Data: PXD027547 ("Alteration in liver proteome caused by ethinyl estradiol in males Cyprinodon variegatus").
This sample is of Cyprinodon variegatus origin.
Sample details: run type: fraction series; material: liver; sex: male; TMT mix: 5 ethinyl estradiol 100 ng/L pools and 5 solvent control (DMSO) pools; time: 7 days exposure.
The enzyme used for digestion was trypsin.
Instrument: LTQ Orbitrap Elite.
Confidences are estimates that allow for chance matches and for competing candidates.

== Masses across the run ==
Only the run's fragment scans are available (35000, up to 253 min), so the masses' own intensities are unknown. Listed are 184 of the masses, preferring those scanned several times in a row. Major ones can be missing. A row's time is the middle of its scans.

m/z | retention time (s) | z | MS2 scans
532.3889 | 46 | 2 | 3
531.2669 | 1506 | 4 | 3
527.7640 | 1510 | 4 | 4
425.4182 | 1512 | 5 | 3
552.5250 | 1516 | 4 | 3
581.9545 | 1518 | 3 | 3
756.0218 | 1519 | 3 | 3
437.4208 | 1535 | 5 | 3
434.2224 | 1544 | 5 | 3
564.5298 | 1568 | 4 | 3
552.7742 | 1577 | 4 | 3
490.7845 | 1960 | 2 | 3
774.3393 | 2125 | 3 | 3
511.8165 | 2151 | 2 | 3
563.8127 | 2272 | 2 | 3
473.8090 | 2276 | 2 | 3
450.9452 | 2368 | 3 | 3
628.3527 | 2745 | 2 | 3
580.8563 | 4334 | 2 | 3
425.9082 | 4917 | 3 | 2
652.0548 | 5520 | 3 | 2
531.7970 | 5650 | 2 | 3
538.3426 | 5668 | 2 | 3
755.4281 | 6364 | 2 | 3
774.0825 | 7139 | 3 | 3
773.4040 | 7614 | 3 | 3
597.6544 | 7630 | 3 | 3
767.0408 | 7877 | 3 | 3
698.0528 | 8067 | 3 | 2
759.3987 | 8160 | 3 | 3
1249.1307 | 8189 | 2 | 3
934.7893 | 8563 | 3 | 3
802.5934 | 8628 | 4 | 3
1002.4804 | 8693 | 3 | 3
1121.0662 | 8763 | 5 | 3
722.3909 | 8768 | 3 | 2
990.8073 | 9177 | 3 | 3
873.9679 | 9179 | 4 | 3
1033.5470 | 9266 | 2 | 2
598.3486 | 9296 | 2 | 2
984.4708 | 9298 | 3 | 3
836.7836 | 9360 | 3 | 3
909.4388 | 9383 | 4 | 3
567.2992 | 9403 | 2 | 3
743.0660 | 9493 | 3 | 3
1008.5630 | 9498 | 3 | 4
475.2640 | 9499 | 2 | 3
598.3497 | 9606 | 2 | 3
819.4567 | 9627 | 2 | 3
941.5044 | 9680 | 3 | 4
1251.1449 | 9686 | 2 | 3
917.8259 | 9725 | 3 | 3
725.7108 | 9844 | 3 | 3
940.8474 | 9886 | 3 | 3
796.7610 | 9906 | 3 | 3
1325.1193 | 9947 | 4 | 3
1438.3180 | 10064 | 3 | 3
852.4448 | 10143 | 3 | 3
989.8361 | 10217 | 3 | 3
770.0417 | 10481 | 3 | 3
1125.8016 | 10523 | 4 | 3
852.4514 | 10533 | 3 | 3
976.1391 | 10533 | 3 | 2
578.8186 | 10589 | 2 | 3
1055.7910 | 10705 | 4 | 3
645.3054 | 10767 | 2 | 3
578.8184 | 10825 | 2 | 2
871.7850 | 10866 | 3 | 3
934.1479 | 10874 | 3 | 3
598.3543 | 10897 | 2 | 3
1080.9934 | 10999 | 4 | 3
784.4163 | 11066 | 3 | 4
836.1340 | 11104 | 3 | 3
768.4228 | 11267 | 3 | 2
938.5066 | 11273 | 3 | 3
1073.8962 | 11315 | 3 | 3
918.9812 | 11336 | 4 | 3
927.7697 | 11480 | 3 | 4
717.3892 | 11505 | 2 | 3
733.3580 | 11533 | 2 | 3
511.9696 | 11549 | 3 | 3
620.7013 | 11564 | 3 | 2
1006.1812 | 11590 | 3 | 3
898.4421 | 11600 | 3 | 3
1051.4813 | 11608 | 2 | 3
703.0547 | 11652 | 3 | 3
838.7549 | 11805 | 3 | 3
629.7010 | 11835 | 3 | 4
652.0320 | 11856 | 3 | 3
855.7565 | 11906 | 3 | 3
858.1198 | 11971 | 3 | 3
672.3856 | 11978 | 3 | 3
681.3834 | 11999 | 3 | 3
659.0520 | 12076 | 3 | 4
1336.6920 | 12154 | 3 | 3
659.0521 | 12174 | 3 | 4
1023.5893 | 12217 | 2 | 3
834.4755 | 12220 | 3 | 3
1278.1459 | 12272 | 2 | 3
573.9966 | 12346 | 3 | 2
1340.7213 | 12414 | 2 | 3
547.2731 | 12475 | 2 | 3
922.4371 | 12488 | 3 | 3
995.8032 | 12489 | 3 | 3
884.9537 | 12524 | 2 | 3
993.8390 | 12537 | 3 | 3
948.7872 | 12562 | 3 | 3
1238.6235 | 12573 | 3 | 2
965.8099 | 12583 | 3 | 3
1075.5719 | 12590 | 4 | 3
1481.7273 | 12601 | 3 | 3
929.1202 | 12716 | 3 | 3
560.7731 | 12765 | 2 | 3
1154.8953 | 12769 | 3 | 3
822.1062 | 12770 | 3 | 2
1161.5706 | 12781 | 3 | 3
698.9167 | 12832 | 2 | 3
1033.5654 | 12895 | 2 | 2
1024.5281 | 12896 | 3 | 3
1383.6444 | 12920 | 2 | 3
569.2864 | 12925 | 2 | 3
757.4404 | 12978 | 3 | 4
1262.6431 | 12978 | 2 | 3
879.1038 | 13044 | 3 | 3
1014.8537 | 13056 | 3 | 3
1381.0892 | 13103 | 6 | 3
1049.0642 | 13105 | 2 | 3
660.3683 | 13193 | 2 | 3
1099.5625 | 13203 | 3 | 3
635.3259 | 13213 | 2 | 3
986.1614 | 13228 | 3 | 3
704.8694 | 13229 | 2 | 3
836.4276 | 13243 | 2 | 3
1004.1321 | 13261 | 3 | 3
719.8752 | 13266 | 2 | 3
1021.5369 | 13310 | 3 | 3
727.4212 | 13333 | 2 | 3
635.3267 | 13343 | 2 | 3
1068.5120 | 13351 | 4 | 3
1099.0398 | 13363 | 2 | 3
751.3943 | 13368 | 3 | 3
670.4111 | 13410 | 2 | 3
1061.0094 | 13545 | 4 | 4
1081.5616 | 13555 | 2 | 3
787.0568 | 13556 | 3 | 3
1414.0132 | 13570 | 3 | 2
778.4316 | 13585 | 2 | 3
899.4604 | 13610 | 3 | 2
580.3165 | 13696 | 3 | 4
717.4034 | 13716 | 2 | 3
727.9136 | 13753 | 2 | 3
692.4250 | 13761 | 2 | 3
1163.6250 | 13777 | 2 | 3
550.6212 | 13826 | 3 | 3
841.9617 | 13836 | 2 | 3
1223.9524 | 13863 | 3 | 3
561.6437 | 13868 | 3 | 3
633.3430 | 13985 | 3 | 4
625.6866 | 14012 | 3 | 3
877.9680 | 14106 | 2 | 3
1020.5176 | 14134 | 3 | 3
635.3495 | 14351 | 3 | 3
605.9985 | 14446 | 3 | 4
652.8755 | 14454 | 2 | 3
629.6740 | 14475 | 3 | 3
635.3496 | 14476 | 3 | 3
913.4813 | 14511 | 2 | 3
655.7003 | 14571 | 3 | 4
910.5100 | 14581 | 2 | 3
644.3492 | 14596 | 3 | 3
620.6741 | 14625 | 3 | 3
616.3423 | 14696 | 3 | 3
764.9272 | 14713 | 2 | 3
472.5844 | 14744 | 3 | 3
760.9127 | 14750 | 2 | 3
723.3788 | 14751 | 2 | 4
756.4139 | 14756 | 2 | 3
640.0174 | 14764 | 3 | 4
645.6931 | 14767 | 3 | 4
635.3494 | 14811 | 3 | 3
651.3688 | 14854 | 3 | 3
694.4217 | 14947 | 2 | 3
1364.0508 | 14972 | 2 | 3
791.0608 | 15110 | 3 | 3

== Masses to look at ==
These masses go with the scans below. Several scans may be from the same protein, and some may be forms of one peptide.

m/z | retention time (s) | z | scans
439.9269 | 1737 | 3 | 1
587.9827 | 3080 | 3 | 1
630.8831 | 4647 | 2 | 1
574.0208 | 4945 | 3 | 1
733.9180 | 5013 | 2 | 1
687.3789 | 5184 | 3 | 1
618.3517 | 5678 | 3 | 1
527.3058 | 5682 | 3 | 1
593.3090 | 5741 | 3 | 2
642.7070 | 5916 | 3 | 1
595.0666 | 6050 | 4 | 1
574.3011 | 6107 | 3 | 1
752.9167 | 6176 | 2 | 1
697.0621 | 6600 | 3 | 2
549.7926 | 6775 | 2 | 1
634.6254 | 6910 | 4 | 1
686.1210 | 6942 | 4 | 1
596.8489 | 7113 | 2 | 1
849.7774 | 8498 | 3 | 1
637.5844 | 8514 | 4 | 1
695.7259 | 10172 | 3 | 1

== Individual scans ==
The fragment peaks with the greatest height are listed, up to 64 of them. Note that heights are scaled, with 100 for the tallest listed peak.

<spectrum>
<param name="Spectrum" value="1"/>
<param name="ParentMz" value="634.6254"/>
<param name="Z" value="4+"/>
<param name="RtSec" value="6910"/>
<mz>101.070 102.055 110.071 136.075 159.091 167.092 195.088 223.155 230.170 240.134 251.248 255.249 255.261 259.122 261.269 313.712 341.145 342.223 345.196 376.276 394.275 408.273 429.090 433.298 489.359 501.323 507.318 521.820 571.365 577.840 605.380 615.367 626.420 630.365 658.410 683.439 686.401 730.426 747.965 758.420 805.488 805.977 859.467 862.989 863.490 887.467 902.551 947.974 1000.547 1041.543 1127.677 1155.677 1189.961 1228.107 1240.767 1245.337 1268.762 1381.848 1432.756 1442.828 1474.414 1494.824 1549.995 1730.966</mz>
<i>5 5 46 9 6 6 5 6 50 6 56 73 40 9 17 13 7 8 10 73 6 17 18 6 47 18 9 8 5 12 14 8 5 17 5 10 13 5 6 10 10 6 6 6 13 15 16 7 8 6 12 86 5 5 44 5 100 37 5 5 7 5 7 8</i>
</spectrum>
Potential peptides:
  [+229.1629]-DLK[+229.1629]PENILLDDQGHIK[+229.1629] (99%)
Protein: phosphorylase kinase (A0A3Q2EKJ5)
Peak assignments:
| m/z | ion |
|---|---|
| 101.070 | imm Q |
| 102.055 | imm E |
| 110.071 | imm H |
| 167.092 | int GH-CO |
| 195.088 | int GH |
| 230.170 | tag ion |
| 313.712 | y3²⁺ |
| 341.145 | int PEN |
| 342.223 | y4²⁺ |
| 345.196 | b1 |
| 376.276 | y1 |
| 408.273 | b3²⁺ |
| 489.359 | y2 |
| 626.420 | y3 |
| 630.365 | precursor-NH3⁴⁺ |
| 683.439 | y4 |
| 747.965 | b9²⁺ |
| 805.488 | b10²⁺ |
| 862.989 | b11²⁺ |
| 1041.543 | y7 |
| 1127.677 | a6 |
| 1155.677 | b6 |
| 1240.767 | a7 |
| 1268.762 | b7 |
| 1381.848 | b8 |

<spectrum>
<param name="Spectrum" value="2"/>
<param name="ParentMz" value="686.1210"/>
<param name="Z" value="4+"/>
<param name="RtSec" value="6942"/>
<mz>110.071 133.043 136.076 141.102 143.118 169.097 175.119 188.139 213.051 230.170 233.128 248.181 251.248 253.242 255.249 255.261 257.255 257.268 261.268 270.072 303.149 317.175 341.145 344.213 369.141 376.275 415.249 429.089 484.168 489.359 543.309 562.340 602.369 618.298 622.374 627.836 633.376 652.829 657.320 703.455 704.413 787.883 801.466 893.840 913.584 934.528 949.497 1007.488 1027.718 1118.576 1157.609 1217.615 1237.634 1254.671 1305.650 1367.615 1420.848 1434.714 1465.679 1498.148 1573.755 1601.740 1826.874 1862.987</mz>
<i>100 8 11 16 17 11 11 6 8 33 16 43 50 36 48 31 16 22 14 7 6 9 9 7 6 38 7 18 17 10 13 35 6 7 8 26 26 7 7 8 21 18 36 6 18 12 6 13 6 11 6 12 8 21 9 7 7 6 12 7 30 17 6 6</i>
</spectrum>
Potential peptides:
  [+229.1629]-PYEGSILEADC[+57.0215]HILIPAAGEK[+229.1629] (90%)
Protein: Glutamate dehydrogenase (A0A3Q2DEG7)
Peak assignments:
| m/z | ion |
|---|---|
| 110.071 | imm H |
| 133.043 | imm C(cam) |
| 136.076 | imm Y |
| 230.170 | tag ion |
| 376.275 | y1 |
| 562.340 | y3 |
| 633.376 | y4 |
| 704.413 | y5 |
| 801.466 | y6 |
| 1573.755 | a12 |
| 1601.740 | b12 |

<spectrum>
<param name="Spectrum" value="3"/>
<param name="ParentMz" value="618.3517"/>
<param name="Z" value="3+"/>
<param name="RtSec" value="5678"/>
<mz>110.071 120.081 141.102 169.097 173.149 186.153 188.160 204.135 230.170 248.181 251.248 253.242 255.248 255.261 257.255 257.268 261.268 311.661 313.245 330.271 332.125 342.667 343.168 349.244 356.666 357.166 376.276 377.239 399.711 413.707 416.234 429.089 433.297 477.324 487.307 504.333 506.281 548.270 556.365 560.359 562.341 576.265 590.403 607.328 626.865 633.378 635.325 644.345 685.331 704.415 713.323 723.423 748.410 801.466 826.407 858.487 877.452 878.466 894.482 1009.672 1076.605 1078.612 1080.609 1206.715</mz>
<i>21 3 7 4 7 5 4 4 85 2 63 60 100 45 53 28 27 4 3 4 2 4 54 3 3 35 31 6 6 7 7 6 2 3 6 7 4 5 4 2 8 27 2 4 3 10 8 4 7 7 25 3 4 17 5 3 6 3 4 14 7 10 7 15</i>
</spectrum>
Relative to scan 2, the neutral mass is about 888.42 Da lighter. Recurring here: scan 2's y1, y3, y4, y5 and y6. Moved by the same mass: scan 2's b12 to 713.323 (b4 here).
Potential peptides:
  [+229.1629]-ADC[+57.0215]HILIPAAGEK[+229.1629] (99%)
Protein: Glutamate dehydrogenase (A0A3Q2DEG7)
Peak assignments:
| m/z | ion |
|---|---|
| 110.071 | imm H |
| 230.170 | tag ion |
| 357.166 | b4²⁺ |
| 376.276 | y1 |
| 413.707 | b5²⁺ |
| 416.234 | b2 |
| 487.307 | y2-H2O |
| 548.270 | a3 |
| 562.341 | y3 |
| 576.265 | b3 |
| 633.378 | y4 |
| 685.331 | a4 |
| 704.415 | y5 |
| 713.323 | b4 |
| 801.466 | y6 |
| 826.407 | b5 |

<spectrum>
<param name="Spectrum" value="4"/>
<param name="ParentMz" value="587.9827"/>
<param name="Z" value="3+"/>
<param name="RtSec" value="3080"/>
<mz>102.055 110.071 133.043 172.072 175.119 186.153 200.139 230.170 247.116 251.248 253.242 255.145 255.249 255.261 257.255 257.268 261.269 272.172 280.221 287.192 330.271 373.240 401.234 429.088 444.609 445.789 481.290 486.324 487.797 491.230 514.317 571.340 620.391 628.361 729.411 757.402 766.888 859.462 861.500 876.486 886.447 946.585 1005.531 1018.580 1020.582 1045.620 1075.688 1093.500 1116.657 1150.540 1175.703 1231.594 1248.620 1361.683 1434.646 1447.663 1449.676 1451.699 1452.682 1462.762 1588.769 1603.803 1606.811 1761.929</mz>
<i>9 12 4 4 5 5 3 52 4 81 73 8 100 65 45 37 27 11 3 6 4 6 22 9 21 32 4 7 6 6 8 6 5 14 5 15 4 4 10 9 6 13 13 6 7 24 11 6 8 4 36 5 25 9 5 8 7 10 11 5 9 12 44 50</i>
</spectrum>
Potential peptides:
  [+229.1629]-GNIGGEESC[+57.0215]K[+229.1629]PR (99%)
Protein: Catenin delta 1 (A0A3Q2DH49)
Peak assignments:
| m/z | ion |
|---|---|
| 102.055 | imm E |
| 133.043 | imm C(cam) |
| 175.119 | y1 |
| 230.170 | tag ion |
| 255.145 | y2-NH3 |
| 272.172 | y2 |
| 287.192 | b1 |
| 373.240 | a2 |
| 401.234 | b2 |
| 486.324 | a3 |
| 514.317 | b3 |
| 571.340 | b4 |
| 628.361 | b5 |
| 729.411 | a6 |
| 757.402 | b6 |
| 859.462 | y5-NH3 |
| 876.486 | y5 |
| 886.447 | b7 |
| 1005.531 | y6 |
| 1231.594 | y9-NH3 |
| 1248.620 | y9 |
| 1761.929 | precursor |

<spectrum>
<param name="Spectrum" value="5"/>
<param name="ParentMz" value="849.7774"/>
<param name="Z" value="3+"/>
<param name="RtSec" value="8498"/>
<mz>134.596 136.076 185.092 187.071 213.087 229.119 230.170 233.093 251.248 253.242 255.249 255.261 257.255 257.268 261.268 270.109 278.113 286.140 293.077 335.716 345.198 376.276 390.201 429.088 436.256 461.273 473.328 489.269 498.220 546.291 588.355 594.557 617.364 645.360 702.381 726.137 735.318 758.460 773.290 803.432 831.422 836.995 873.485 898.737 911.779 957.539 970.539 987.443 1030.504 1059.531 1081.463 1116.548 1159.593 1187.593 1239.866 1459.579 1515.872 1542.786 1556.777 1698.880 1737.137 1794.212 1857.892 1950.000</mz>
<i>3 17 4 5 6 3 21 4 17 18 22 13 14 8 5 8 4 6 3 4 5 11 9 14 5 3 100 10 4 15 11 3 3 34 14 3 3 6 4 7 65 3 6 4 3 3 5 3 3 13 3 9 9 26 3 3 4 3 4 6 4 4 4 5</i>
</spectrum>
Potential peptides:
  [+229.1629]-C[+57.0215]VGVGEIDGAIYNPDGIDPK[+229.1629] (99%)
Protein: Glutamate dehydrogenase (A0A3Q2DEG7)
Peak assignments:
| m/z | ion |
|---|---|
| 136.076 | imm Y |
| 185.092 | int PD-CO |
| 187.071 | int GE |
| 213.087 | int PD |
| 229.119 | int ID |
| 230.170 | tag ion |
| 270.109 | int PDG |
| 278.113 | int YN |
| 286.140 | int VGE |
| 376.276 | y1 |
| 390.201 | b1 |
| 461.273 | a2 |
| 473.328 | y2 |
| 489.269 | b2 |
| 498.220 | int PDGID |
| 546.291 | b3 |
| 588.355 | y3 |
| 617.364 | a4 |
| 645.360 | b4 |
| 702.381 | b5 |
| 758.460 | y5 |
| 803.432 | a6 |
| 831.422 | b6 |
| 873.485 | y6 |
| 970.539 | y7 |
| 1059.531 | b8 |
| 1116.548 | b9 |
| 1159.593 | a10 |
| 1187.593 | b10 |
| 1698.880 | y14-H2O |

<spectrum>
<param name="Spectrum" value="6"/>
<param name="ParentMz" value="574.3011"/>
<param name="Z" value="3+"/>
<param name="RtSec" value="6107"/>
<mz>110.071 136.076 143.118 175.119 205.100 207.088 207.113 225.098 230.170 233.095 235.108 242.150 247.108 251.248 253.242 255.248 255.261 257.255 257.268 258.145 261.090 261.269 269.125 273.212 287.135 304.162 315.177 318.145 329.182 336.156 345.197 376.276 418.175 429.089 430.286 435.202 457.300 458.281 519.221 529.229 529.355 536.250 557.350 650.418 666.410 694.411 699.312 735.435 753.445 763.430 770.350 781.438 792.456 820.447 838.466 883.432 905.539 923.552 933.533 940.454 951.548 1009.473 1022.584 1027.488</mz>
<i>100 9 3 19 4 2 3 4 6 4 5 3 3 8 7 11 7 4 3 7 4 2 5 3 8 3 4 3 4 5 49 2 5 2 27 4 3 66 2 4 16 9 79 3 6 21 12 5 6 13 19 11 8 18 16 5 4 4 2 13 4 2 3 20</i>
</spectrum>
Potential peptides:
  [+229.1629]-DIVHSGLAYTMER (99%)
Protein: Glutamate dehydrogenase (A0A3Q2DEG7)
Peak assignments:
| m/z | ion |
|---|---|
| 110.071 | imm H |
| 136.076 | imm Y |
| 175.119 | y1 |
| 205.100 | int TM-CO |
| 207.088 | int HS-H2O |
| 207.113 | int AY-CO |
| 225.098 | int HS |
| 230.170 | tag ion |
| 233.095 | int TM |
| 235.108 | int AY |
| 242.150 | int GLA |
| 258.145 | int SGL |
| 261.090 | int ME |
| 287.135 | y2-NH3 |
| 304.162 | y2 |
| 318.145 | int AYT-H2O |
| 329.182 | int SGLA |
| 336.156 | int AYT |
| 345.197 | b1 |
| 418.175 | y3-NH3 |
| 430.286 | a2 |
| 435.202 | y3 |
| 458.281 | b2 |
| 519.221 | y4-NH3 |
| 529.355 | a3 |
| 536.250 | y4 |
| 557.350 | b3 |
| 666.410 | a4 |
| 694.411 | b4 |
| 699.312 | y5 |
| 753.445 | a5 |
| 763.430 | b5-H2O |
| 770.350 | y6 |
| 781.438 | b5 |
| 820.447 | b6-H2O |
| 838.466 | b6 |
| 883.432 | y7 |
| 923.552 | a7 |
| 933.533 | b7-H2O |
| 940.454 | y8 |
| 951.548 | b7 |
| 1009.473 | y9-H2O |
| 1022.584 | b8 |
| 1027.488 | y9 |

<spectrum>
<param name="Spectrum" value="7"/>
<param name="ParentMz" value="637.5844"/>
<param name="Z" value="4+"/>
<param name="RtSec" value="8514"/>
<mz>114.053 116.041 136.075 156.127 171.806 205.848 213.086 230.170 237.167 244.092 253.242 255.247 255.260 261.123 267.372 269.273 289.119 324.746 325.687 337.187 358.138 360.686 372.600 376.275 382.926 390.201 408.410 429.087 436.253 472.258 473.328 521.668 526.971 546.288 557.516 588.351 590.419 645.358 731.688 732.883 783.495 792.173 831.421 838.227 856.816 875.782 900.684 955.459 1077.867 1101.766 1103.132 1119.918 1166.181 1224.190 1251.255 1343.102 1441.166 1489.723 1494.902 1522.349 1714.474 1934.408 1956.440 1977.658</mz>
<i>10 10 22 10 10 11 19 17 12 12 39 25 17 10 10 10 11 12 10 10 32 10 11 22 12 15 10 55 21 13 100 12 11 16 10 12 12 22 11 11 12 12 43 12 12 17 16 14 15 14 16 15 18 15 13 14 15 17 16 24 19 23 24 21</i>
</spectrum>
The same neutral mass as scan 5, at another charge and at about the same time. Shared peaks include scan 5's b1, b3, b4, b6, y1, y2 and y3.
Potential peptides:
  [+229.1629]-C[+57.0215]VGVGEIDGAIYNPDGIDPK[+229.1629] (90%)
Protein: Glutamate dehydrogenase (A0A3Q2DEG7)
Peak assignments:
| m/z | ion |
|---|---|
| 136.075 | imm Y |
| 230.170 | tag ion |
| 237.167 | y2²⁺ |
| 244.092 | int DGA |
| 376.275 | y1 |
| 390.201 | b1 |
| 473.328 | y2 |
| 546.288 | b3 |
| 588.351 | y3 |
| 645.358 | b4 |
| 831.421 | b6 |

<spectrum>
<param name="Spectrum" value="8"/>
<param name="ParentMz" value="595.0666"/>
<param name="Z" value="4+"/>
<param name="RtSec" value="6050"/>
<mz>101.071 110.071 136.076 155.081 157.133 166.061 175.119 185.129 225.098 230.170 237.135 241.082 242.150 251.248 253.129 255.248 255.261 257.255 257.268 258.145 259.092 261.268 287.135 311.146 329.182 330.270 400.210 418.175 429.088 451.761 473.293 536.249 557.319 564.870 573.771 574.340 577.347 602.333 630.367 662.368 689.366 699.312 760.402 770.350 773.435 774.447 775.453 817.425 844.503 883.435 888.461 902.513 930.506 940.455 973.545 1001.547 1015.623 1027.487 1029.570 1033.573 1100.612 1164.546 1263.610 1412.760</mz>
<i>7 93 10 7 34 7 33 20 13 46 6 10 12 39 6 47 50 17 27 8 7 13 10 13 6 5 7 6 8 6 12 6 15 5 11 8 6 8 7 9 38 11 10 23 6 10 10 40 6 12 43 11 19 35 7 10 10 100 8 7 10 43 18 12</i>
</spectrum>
Relative to scan 6, this peptide measures about 656.36 Da heavier. Shared peaks include that scan's y1, y4, y5, y6, y7, y8 and y9. Shifted by that mass: that scan's b1 to 1001.547 (b8 here).
Potential peptides:
  IAGASEK[+229.1629]DIVHSGLAYTMER (99%)
Protein: Glutamate dehydrogenase (A0A3Q2DEG7)
Peak assignments:
| m/z | ion |
|---|---|
| 110.071 | imm H |
| 136.076 | imm Y |
| 157.133 | a2 |
| 175.119 | y1 |
| 185.129 | b2 |
| 225.098 | int HS |
| 230.170 | tag ion |
| 237.135 | int VH |
| 242.150 | b3 |
| 258.145 | int SGL |
| 287.135 | y2-NH3 |
| 329.182 | int SGLA |
| 418.175 | y3-NH3 |
| 473.293 | int K[+229.1629]D |
| 536.249 | y4 |
| 573.771 | y10-H2O²⁺ |
| 574.340 | int SEK[+229.1629] |
| 602.333 | int EK[+229.1629]D |
| 689.366 | int SEK[+229.1629]D |
| 699.312 | y5 |
| 770.350 | y6 |
| 883.435 | y7 |
| 940.455 | y8 |
| 973.545 | a8 |
| 1001.547 | b8 |
| 1027.487 | y9 |
| 1164.546 | y10 |
| 1263.610 | y11 |

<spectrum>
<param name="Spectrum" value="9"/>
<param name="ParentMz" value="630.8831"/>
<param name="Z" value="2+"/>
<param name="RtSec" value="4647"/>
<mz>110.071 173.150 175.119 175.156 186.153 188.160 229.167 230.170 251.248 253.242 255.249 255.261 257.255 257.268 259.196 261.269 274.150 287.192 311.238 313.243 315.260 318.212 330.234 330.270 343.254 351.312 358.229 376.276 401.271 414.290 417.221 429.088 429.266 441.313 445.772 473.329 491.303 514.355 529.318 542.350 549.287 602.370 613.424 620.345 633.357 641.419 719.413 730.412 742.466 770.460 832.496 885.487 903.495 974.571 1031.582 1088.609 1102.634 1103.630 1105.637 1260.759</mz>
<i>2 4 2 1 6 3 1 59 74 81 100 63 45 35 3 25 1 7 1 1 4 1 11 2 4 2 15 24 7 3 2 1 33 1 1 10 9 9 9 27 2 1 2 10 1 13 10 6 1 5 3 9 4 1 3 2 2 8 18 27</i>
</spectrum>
Potential peptides:
  [+229.1629]-GAAIVEDK[+229.1629] (99%)
Protein: Glutamate dehydrogenase (A0A3Q2DEG7)
Peak assignments:
| m/z | ion |
|---|---|
| 230.170 | tag ion |
| 259.196 | a1 |
| 287.192 | b1 |
| 330.234 | a2 |
| 358.229 | b2 |
| 376.276 | y1 |
| 401.271 | a3 |
| 429.266 | b3 |
| 491.303 | y2 |
| 514.355 | a4 |
| 542.350 | b4 |
| 613.424 | a5 |
| 620.345 | y3 |
| 641.419 | b5 |
| 719.413 | y4 |
| 742.466 | a6 |
| 770.460 | b6 |
| 832.496 | y5 |
| 885.487 | b7 |
| 974.571 | y7 |
| 1260.759 | precursor |

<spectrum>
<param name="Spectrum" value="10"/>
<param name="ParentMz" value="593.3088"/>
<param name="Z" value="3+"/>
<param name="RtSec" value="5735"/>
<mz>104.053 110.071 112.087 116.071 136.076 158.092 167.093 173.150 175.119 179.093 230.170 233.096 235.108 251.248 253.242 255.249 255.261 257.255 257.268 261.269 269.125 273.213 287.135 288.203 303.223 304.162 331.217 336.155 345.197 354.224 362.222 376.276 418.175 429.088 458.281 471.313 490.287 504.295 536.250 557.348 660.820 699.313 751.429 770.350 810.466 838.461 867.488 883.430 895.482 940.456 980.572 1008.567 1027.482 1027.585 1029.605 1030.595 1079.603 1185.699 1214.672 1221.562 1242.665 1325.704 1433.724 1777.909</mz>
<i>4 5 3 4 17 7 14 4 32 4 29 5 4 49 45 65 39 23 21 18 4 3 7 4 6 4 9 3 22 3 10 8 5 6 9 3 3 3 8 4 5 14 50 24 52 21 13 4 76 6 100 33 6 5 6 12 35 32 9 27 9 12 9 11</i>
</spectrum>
Compared with scan 6, this peptide measures about 57.02 Da heavier. Shared peaks include scan 6's y1, y2, y4, y5, y6, y7, y8 and y9. Shifted by that mass: that scan's b4 to 751.429, b5 to 838.461, b6 to 895.482, b7 to 1008.567, b8 to 1079.603.
Potential peptides:
  [+229.1629]-DIVH[+57.0215]SGLAYTMER (90%)
Protein: Glutamate dehydrogenase (A0A3Q2DEG7)
Peak assignments:
| m/z | ion |
|---|---|
| 104.053 | imm M |
| 110.071 | imm H |
| 112.087 | imm R-NH3 |
| 136.076 | imm Y |
| 158.092 | y1-NH3 |
| 175.119 | y1 |
| 230.170 | tag ion |
| 233.096 | int TM |
| 235.108 | int AY |
| 287.135 | y2-NH3 |
| 304.162 | y2 |
| 336.155 | int AYT |
| 345.197 | b1 |
| 418.175 | y3-NH3 |
| 458.281 | b2 |
| 536.250 | y4 |
| 557.348 | b3 |
| 660.820 | y11²⁺ |
| 699.313 | y5 |
| 751.429 | b4 |
| 770.350 | y6 |
| 810.466 | a5 |
| 838.461 | b5 |
| 867.488 | a6 |
| 883.430 | y7 |
| 895.482 | b6 |
| 940.456 | y8 |
| 980.572 | a7 |
| 1008.567 | b7 |
| 1027.482 | y9 |
| 1079.603 | b8 |
| 1214.672 | a9 |
| 1221.562 | y10 |
| 1242.665 | b9 |
| 1325.704 | b10-H2O |
| 1433.724 | y12 |
| 1777.909 | precursor |

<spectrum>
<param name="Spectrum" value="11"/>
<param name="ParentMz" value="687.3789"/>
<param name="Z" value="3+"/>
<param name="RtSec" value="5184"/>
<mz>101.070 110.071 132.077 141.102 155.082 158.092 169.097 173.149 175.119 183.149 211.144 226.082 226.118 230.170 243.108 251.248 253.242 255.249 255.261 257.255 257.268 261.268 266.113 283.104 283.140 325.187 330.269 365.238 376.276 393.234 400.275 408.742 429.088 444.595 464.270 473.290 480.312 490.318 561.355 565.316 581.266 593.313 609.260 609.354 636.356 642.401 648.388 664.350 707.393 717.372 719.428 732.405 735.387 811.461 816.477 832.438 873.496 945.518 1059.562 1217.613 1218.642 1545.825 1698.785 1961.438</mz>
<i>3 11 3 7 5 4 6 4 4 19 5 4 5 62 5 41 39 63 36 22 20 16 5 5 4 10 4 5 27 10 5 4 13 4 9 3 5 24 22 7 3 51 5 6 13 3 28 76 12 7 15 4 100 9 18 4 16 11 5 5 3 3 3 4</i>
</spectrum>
Potential peptides:
  [+229.1629]-YAEAAPINQGPASANK[+229.1629] (99%)
Protein: Catenin delta 1 (A0A3Q2DH49)
Peak assignments:
| m/z | ion |
|---|---|
| 101.070 | imm Q |
| 141.102 | int AP-CO |
| 155.082 | int GP |
| 169.097 | int AP |
| 183.149 | int PI-CO |
| 211.144 | int PI |
| 226.118 | int GPA |
| 230.170 | tag ion |
| 243.108 | int NQ |
| 283.140 | int QGP |
| 325.187 | int PIN |
| 365.238 | a1 |
| 376.276 | y1 |
| 393.234 | b1 |
| 408.742 | y6²⁺ |
| 464.270 | b2 |
| 473.290 | y2-NH3 |
| 490.318 | y2 |
| 561.355 | y3 |
| 565.316 | a3 |
| 593.313 | b3 |
| 636.356 | a4 |
| 648.388 | y4 |
| 664.350 | b4 |
| 707.393 | a5 |
| 717.372 | b5-H2O |
| 719.428 | y5 |
| 735.387 | b5 |
| 816.477 | y6 |
| 832.438 | b6 |
| 873.496 | y7 |
| 945.518 | b7 |
| 1059.562 | b8 |

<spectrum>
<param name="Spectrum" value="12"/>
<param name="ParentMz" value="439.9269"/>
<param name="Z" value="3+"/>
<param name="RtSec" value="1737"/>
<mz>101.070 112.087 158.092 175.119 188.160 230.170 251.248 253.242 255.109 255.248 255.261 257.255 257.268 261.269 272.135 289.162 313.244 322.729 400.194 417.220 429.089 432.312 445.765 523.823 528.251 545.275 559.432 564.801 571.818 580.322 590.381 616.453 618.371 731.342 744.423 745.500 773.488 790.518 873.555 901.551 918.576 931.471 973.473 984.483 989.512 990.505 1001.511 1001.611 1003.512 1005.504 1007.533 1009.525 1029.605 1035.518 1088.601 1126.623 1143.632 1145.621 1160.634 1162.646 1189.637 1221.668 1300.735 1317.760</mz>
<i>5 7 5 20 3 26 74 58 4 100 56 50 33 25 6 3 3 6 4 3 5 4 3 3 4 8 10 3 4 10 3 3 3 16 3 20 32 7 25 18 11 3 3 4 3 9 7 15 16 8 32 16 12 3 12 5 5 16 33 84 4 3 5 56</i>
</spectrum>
Potential peptides:
  [+229.1629]-K[+229.1629]GEQQNR (99%)
Protein: phosphorylase kinase (A0A3Q2EKJ5)
Peak assignments:
| m/z | ion |
|---|---|
| 101.070 | imm Q |
| 112.087 | imm R-NH3 |
| 158.092 | y1-NH3 |
| 175.119 | y1 |
| 230.170 | tag ion |
| 272.135 | y2-NH3 |
| 289.162 | y2 |
| 322.729 | b2²⁺ |
| 400.194 | y3-NH3 |
| 417.220 | y3 |
| 528.251 | y4-NH3 |
| 545.275 | y4 |
| 559.432 | a1 |
| 616.453 | a2 |
| 731.342 | y6 |
| 745.500 | a3 |
| 773.488 | b3 |
| 873.555 | a4 |
| 901.551 | b4 |
| 1001.611 | a5 |
| 1029.605 | b5 |
| 1126.623 | b6-NH3 |
| 1143.632 | b6 |
| 1317.760 | precursor |

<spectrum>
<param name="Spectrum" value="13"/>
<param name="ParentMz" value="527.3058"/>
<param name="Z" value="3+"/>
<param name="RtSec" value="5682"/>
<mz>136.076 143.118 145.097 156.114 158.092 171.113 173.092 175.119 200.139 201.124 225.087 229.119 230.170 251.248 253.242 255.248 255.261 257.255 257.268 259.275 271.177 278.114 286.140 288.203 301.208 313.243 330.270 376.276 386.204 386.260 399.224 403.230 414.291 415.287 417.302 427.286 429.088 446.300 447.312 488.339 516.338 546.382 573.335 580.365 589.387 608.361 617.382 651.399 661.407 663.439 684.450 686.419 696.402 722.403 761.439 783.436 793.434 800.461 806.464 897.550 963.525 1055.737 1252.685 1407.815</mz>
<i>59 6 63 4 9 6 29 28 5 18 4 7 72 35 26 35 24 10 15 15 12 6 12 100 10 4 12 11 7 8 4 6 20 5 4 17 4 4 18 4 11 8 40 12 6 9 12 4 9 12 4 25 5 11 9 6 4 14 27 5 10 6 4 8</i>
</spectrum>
Potential peptides:
  TASK[+229.1629]YNLGLDLR (99%)
Protein: Glutamate dehydrogenase (A0A3Q2DEG7)
Peak assignments:
| m/z | ion |
|---|---|
| 136.076 | imm Y |
| 143.118 | int LG-CO |
| 145.097 | a2 |
| 158.092 | y1-NH3 |
| 171.113 | int LG |
| 173.092 | b2 |
| 175.119 | y1 |
| 201.124 | int LD-CO |
| 229.119 | int LD |
| 230.170 | tag ion |
| 271.177 | y2-NH3 |
| 278.114 | int YN |
| 286.140 | int GLD |
| 288.203 | y2 |
| 386.204 | y3-NH3 |
| 399.224 | int LGLD |
| 403.230 | y3 |
| 516.338 | int ASK[+229.1629] |
| 573.335 | y5 |
| 589.387 | a4 |
| 608.361 | int SK[+229.1629]Y |
| 617.382 | b4 |
| 686.419 | y6 |
| 722.403 | int SK[+229.1629]YN |
| 783.436 | y7-NH3 |
| 800.461 | y7 |
| 963.525 | y8 |
| 1407.815 | y10 |

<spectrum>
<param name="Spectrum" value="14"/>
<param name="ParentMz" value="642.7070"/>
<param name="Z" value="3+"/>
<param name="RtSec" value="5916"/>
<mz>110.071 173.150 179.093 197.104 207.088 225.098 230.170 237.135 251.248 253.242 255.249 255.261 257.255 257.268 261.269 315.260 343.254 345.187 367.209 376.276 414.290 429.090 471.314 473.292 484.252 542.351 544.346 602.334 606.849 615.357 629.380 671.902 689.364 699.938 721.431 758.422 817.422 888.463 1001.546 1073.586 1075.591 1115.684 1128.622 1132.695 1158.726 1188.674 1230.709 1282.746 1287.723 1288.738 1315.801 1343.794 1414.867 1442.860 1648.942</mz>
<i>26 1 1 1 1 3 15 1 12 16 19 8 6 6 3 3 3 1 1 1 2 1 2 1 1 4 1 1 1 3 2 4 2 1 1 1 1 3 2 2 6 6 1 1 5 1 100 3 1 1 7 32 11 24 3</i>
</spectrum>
Potential peptides:
  [+229.1629]-IAGASEK[+229.1629]DIVHSGLA (99%)
Protein: Glutamate dehydrogenase (A0A3Q2DEG7)
Peak assignments:
| m/z | ion |
|---|---|
| 110.071 | imm H |
| 197.104 | int HS-CO |
| 207.088 | int HS-H2O |
| 225.098 | int HS |
| 230.170 | tag ion |
| 237.135 | int VH |
| 315.260 | a1 |
| 343.254 | b1 |
| 414.290 | b2 |
| 471.314 | b3 |
| 473.292 | int K[+229.1629]D |
| 484.252 | y5 |
| 542.351 | b4 |
| 602.334 | int EK[+229.1629]D |
| 606.849 | b8-H2O²⁺ |
| 629.380 | b5 |
| 689.364 | int SEK[+229.1629]D |
| 758.422 | b6 |
| 1115.684 | b7 |
| 1230.709 | b8 |
| 1315.801 | a9 |
| 1343.794 | b9 |
| 1414.867 | a10 |
| 1442.860 | b10 |
| 1648.942 | b12-H2O |

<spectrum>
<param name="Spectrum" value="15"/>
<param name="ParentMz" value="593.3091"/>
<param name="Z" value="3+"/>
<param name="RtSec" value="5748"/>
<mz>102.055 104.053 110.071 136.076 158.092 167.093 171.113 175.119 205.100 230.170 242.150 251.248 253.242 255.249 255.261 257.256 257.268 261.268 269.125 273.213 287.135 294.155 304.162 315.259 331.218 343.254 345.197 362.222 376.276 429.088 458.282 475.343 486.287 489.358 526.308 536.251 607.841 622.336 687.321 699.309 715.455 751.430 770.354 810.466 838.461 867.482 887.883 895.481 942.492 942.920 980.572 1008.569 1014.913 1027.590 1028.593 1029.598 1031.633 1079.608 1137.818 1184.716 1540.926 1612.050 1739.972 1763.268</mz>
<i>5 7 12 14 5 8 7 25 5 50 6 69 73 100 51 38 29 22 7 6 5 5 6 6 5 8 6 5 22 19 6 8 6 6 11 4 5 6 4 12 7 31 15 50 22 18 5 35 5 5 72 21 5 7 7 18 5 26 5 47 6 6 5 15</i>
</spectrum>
The same precursor as scan 10 and at about the same time. The peaks in common include that scan's b6, b7, b8, y1, y2, y4, y5 and y6.
Potential peptides:
  [+229.1629]-DIVH[+57.0215]SGLAYTMER (75%)
  another sequence or form (25%)
Protein: Glutamate dehydrogenase (A0A3Q2DEG7), if the peptide is right
Peak assignments:
| m/z | ion |
|---|---|
| 102.055 | imm E |
| 104.053 | imm M |
| 110.071 | imm H |
| 136.076 | imm Y |
| 158.092 | y1-NH3 |
| 175.119 | y1 |
| 230.170 | tag ion |
| 242.150 | int GLA |
| 287.135 | y2-NH3 |
| 304.162 | y2 |
| 345.197 | b1 |
| 458.282 | b2 |
| 536.251 | y4 |
| 699.309 | y5 |
| 751.430 | b4 |
| 770.354 | y6 |
| 810.466 | a5 |
| 838.461 | b5 |
| 895.481 | b6 |
| 980.572 | a7 |
| 1008.569 | b7 |
| 1079.608 | b8 |

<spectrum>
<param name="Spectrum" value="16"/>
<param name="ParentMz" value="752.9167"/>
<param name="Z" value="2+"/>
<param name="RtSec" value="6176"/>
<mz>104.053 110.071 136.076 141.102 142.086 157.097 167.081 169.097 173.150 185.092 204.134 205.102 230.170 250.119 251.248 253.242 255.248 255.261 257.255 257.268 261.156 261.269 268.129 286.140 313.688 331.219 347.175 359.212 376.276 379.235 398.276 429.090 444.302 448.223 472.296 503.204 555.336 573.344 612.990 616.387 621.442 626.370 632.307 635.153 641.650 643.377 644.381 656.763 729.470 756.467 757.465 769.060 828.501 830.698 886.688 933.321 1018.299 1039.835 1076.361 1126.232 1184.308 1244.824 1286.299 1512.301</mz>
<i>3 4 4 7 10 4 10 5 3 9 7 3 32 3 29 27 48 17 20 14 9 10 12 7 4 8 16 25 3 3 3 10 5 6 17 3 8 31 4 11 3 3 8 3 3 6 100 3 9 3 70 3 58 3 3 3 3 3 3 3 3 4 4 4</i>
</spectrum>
Potential peptides: unidentified

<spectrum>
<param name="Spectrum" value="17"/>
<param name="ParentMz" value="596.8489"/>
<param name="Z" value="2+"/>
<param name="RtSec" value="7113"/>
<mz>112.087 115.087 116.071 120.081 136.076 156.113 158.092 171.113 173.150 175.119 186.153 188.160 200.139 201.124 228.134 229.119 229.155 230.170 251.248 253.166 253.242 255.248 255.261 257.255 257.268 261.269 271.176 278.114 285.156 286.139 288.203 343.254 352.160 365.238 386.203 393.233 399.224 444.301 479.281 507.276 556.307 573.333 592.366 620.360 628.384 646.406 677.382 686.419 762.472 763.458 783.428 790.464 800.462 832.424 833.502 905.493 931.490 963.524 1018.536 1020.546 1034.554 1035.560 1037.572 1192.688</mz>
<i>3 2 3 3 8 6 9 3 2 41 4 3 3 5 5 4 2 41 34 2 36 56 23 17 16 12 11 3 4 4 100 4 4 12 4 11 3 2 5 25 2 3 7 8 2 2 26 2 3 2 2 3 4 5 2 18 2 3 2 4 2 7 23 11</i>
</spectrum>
Compared with scan 13, this peptide measures about 387.21 Da lighter. Shared peaks include scan 13's y1, y2, y5, y6 and y7.
Potential peptides:
  [+229.1629]-YNLGLDLR (99%)
Protein: Glutamate dehydrogenase (A0A3Q2DEG7)
Peak assignments:
| m/z | ion |
|---|---|
| 112.087 | imm R-NH3 |
| 136.076 | imm Y |
| 158.092 | y1-NH3 |
| 171.113 | int LG |
| 175.119 | y1 |
| 200.139 | int NL-CO |
| 201.124 | int LD-CO |
| 228.134 | int NL |
| 229.119 | int LD |
| 230.170 | tag ion |
| 271.176 | y2-NH3 |
| 285.156 | int NLG |
| 286.139 | int GLD |
| 288.203 | y2 |
| 365.238 | a1 |
| 386.203 | y3-NH3 |
| 393.233 | b1 |
| 399.224 | int LGLD |
| 479.281 | a2 |
| 507.276 | b2 |
| 556.307 | y5-NH3 |
| 573.333 | y5 |
| 592.366 | a3 |
| 620.360 | b3 |
| 677.382 | b4 |
| 686.419 | y6 |
| 762.472 | a5 |
| 783.428 | y7-NH3 |
| 790.464 | b5 |
| 800.462 | y7 |
| 905.493 | b6 |
| 1192.688 | precursor |

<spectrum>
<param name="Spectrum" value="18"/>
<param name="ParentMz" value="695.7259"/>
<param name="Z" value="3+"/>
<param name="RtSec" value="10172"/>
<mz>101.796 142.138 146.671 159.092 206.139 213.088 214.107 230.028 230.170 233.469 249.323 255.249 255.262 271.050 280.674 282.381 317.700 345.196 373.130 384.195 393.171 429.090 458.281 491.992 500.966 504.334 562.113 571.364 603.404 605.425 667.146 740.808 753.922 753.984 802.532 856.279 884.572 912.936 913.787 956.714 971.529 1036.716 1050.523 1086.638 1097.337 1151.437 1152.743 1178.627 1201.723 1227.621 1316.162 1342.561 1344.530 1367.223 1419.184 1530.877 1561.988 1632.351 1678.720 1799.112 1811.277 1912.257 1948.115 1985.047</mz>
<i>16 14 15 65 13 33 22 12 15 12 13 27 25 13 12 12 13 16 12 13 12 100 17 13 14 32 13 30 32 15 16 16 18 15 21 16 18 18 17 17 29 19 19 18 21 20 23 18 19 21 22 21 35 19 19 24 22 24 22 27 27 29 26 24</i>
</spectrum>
Potential peptides:
  [+229.1629]-DILVGDELPDWVGAK[+229.1629] (75%)
  another sequence or form (25%)
Protein: phosphorylase kinase (A0A3Q2EKJ5), if the peptide is right
Peak assignments:
| m/z | ion |
|---|---|
| 159.092 | imm W |
| 230.170 | tag ion |
| 345.196 | b1 |
| 458.281 | b2 |
| 504.334 | y3 |
| 571.364 | b3 |
| 603.404 | y4 |
| 971.529 | b7 |

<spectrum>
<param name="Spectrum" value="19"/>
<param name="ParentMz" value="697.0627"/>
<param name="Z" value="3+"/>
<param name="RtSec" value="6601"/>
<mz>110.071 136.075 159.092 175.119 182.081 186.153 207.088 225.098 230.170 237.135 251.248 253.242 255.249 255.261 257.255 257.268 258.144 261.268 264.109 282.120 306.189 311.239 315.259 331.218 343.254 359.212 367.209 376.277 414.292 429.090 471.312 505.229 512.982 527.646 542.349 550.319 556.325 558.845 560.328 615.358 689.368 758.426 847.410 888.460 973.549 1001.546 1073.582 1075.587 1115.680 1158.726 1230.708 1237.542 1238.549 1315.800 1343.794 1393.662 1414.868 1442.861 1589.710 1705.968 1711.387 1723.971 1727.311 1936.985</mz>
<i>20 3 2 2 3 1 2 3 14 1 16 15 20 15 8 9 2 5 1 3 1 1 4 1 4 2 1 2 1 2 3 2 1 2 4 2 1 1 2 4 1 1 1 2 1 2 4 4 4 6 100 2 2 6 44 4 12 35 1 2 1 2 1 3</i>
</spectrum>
Relative to scan 14, the neutral mass is about 163.07 Da heavier. Recurring here: that scan's b2, b3, b4, b6, b7, b8, b9 and b10.
Potential peptides:
  [+229.1629]-IAGASEK[+229.1629]DIVHSGLAY (99%)
Protein: Glutamate dehydrogenase (A0A3Q2DEG7)
Peak assignments:
| m/z | ion |
|---|---|
| 110.071 | imm H |
| 136.075 | imm Y |
| 182.081 | y1 |
| 207.088 | int HS-H2O |
| 225.098 | int HS |
| 230.170 | tag ion |
| 237.135 | int VH |
| 258.144 | int SGL |
| 264.109 | int HSG-H2O |
| 282.120 | int HSG |
| 315.259 | a1 |
| 343.254 | b1 |
| 414.292 | b2 |
| 471.312 | b3 |
| 542.349 | b4 |
| 689.368 | int SEK[+229.1629]D |
| 758.426 | b6 |
| 1115.680 | b7 |
| 1230.708 | b8 |
| 1315.800 | a9 |
| 1343.794 | b9 |
| 1414.868 | a10 |
| 1442.861 | b10 |
| 1705.968 | b13-H2O |
| 1723.971 | b13 |

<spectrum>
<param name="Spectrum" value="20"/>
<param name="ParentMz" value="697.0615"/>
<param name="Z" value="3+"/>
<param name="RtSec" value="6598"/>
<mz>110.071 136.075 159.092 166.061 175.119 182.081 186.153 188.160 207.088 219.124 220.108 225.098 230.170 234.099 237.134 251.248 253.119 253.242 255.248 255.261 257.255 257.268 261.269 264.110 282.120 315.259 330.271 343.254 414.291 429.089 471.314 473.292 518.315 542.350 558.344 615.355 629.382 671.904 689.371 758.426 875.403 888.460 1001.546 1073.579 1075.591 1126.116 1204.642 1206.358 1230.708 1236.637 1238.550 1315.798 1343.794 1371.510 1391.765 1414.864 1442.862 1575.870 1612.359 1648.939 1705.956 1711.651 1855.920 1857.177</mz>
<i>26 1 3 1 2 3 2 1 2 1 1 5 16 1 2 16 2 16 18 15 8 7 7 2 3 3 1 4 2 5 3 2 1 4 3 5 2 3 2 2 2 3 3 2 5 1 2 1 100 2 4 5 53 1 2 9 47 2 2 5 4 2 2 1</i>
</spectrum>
Same precursor as scan 19 and at about the same time. The peaks in common include scan 19's b2, b3, b4, b6, b8, b9, b10 and y1.
Potential peptides:
  [+229.1629]-IAGASEK[+229.1629]DIVHSGLAY (99%)
Protein: Glutamate dehydrogenase (A0A3Q2DEG7)
Peak assignments:
| m/z | ion |
|---|---|
| 110.071 | imm H |
| 136.075 | imm Y |
| 182.081 | y1 |
| 207.088 | int HS-H2O |
| 225.098 | int HS |
| 230.170 | tag ion |
| 237.134 | int VH |
| 253.119 | y2 |
| 264.110 | int HSG-H2O |
| 282.120 | int HSG |
| 315.259 | a1 |
| 343.254 | b1 |
| 414.291 | b2 |
| 471.314 | b3 |
| 473.292 | int K[+229.1629]D |
| 542.350 | b4 |
| 558.344 | b7²⁺ |
| 629.382 | b5 |
| 689.371 | int SEK[+229.1629]D |
| 758.426 | b6 |
| 1230.708 | b8 |
| 1315.798 | a9 |
| 1343.794 | b9 |
| 1414.864 | a10 |
| 1442.862 | b10 |
| 1648.939 | b12-H2O |
| 1705.956 | b13-H2O |

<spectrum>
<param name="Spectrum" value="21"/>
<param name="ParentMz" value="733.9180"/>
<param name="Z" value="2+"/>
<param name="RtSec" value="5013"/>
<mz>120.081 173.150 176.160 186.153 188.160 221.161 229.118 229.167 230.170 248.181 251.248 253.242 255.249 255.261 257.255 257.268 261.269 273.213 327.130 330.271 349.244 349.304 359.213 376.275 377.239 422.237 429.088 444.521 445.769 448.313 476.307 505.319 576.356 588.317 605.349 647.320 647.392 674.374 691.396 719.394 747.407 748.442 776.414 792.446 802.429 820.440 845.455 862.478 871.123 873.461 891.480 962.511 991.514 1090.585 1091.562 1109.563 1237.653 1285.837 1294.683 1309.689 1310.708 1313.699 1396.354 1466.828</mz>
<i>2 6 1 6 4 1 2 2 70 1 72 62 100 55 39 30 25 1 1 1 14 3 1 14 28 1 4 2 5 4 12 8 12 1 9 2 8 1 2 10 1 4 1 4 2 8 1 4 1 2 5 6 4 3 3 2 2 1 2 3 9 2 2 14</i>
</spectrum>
Potential peptides:
  [+229.1629]-FVENTAAEK[+229.1629] (99%)
Protein: N-acyl-aliphatic-L-amino acid amidohydrolase (A0A3Q2D1Z6)
Peak assignments:
| m/z | ion |
|---|---|
| 120.081 | imm F |
| 230.170 | tag ion |
| 349.244 | a1 |
| 376.275 | y1 |
| 377.239 | b1 |
| 448.313 | a2 |
| 476.307 | b2 |
| 505.319 | y2 |
| 576.356 | y3 |
| 605.349 | b3 |
| 647.392 | y4 |
| 691.396 | a4 |
| 719.394 | b4 |
| 748.442 | y5 |
| 792.446 | a5 |
| 802.429 | b5-H2O |
| 820.440 | b5 |
| 845.455 | y6-NH3 |
| 862.478 | y6 |
| 873.461 | b6-H2O |
| 891.480 | b6 |
| 962.511 | b7 |
| 991.514 | y7 |
| 1090.585 | y8 |
| 1091.562 | b8 |
| 1466.828 | precursor |

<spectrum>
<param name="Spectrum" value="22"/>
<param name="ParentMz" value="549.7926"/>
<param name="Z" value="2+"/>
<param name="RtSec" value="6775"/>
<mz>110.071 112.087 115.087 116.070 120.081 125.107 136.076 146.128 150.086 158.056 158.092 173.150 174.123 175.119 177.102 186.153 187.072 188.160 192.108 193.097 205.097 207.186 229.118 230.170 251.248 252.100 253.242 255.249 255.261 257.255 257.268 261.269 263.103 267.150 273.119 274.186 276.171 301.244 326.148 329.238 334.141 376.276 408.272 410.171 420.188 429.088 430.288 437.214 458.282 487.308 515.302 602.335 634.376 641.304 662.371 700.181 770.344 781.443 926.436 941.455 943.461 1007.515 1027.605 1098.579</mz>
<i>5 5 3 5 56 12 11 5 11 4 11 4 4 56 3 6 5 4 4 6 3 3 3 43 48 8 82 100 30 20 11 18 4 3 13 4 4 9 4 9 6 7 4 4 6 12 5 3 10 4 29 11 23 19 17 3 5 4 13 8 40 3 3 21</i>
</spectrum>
Potential peptides:
  [+229.1629]-VEGFFDR (95%)
Protein: Glutamate dehydrogenase (A0A3Q2DEG7)
Peak assignments:
| m/z | ion |
|---|---|
| 112.087 | imm R-NH3 |
| 120.081 | imm F |
| 158.092 | y1-NH3 |
| 175.119 | y1 |
| 230.170 | tag ion |
| 273.119 | y2-NH3 |
| 301.244 | a1 |
| 329.238 | b1 |
| 334.141 | int EGF |
| 410.171 | int FFD |
| 420.188 | y3-NH3 |
| 430.288 | a2 |
| 437.214 | y3 |
| 458.282 | b2 |
| 487.308 | a3 |
| 515.302 | b3 |
| 634.376 | a4 |
| 641.304 | y5 |
| 662.371 | b4 |
| 770.344 | y6 |
| 1098.579 | precursor |

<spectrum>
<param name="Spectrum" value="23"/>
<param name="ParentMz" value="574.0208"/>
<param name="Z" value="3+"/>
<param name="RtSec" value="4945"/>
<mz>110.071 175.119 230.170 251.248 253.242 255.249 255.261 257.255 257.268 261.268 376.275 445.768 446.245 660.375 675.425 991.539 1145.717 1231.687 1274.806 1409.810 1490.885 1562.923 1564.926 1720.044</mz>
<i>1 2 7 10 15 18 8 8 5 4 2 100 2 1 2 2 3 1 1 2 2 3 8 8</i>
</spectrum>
Potential peptides:
  [+229.1629]-TDLEK[+229.1629]GEIK[+229.1629] (90%)
Protein: Coatomer subunit beta (A0A3Q2DQT9)
Peak assignments:
| m/z | ion |
|---|---|
| 230.170 | tag ion |
| 376.275 | y1 |
| 446.245 | b2 |
| 675.425 | y4 |
| 1231.687 | b7 |
| 1274.806 | y7 |
| 1720.044 | precursor |

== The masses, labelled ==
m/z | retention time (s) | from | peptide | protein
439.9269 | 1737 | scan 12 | [+229.1629]-K[+229.1629]GEQQNR | phosphorylase kinase (A0A3Q2EKJ5)
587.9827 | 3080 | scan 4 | [+229.1629]-GNIGGEESC[+57.0215]K[+229.1629]PR | Catenin delta 1 (A0A3Q2DH49)
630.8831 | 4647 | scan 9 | [+229.1629]-GAAIVEDK[+229.1629] | Glutamate dehydrogenase (A0A3Q2DEG7)
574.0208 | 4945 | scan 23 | [+229.1629]-TDLEK[+229.1629]GEIK[+229.1629] | Coatomer subunit beta (A0A3Q2DQT9)
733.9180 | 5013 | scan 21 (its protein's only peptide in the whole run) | [+229.1629]-FVENTAAEK[+229.1629] | N-acyl-aliphatic-L-amino acid amidohydrolase (A0A3Q2D1Z6) (rests on one peptide)
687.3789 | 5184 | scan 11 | [+229.1629]-YAEAAPINQGPASANK[+229.1629] | Catenin delta 1 (A0A3Q2DH49)
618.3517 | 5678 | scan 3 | [+229.1629]-ADC[+57.0215]HILIPAAGEK[+229.1629] | Glutamate dehydrogenase (A0A3Q2DEG7)
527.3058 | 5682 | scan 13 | TASK[+229.1629]YNLGLDLR | Glutamate dehydrogenase (A0A3Q2DEG7)
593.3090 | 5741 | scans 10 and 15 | [+229.1629]-DIVH[+57.0215]SGLAYTMER | Glutamate dehydrogenase (A0A3Q2DEG7)
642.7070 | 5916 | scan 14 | [+229.1629]-IAGASEK[+229.1629]DIVHSGLA | Glutamate dehydrogenase (A0A3Q2DEG7)
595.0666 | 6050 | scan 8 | IAGASEK[+229.1629]DIVHSGLAYTMER | Glutamate dehydrogenase (A0A3Q2DEG7)
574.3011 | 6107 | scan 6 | [+229.1629]-DIVHSGLAYTMER | Glutamate dehydrogenase (A0A3Q2DEG7)
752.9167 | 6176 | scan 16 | no label | -
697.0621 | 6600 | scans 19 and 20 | [+229.1629]-IAGASEK[+229.1629]DIVHSGLAY | Glutamate dehydrogenase (A0A3Q2DEG7)
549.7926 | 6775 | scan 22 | [+229.1629]-VEGFFDR | Glutamate dehydrogenase (A0A3Q2DEG7)
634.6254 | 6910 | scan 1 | [+229.1629]-DLK[+229.1629]PENILLDDQGHIK[+229.1629] | phosphorylase kinase (A0A3Q2EKJ5)
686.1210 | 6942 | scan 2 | [+229.1629]-PYEGSILEADC[+57.0215]HILIPAAGEK[+229.1629] | Glutamate dehydrogenase (A0A3Q2DEG7)
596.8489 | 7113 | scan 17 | [+229.1629]-YNLGLDLR | Glutamate dehydrogenase (A0A3Q2DEG7)
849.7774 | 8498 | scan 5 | [+229.1629]-C[+57.0215]VGVGEIDGAIYNPDGIDPK[+229.1629] | Glutamate dehydrogenase (A0A3Q2DEG7)
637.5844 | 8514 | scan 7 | [+229.1629]-C[+57.0215]VGVGEIDGAIYNPDGIDPK[+229.1629] | Glutamate dehydrogenase (A0A3Q2DEG7)
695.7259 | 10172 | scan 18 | [+229.1629]-DILVGDELPDWVGAK[+229.1629] (uncertain) | phosphorylase kinase (A0A3Q2EKJ5), if the peptide is right

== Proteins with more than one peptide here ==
- Scans 1 and 12: 2 peptides of phosphorylase kinase (A0A3Q2EKJ5). These scans cover residues 153-168 and 364-370 of its 390 residues. Scan 18 may belong here too.
- Scans 2, 3, 5, 6, 7, 8, 9, 10, 13, 14, 17, 19, 20 and 22: 11 peptides of Glutamate dehydrogenase (A0A3Q2DEG7). These scans cover residues 54-68, 280-299, 319-339, 450-469 and 477-488 of its 511 residues. Scan 15 may belong here too.
- Scans 4 and 11: 2 peptides of Catenin delta 1 (A0A3Q2DH49). These scans cover residues 488-499 and 580-595 of its 917 residues.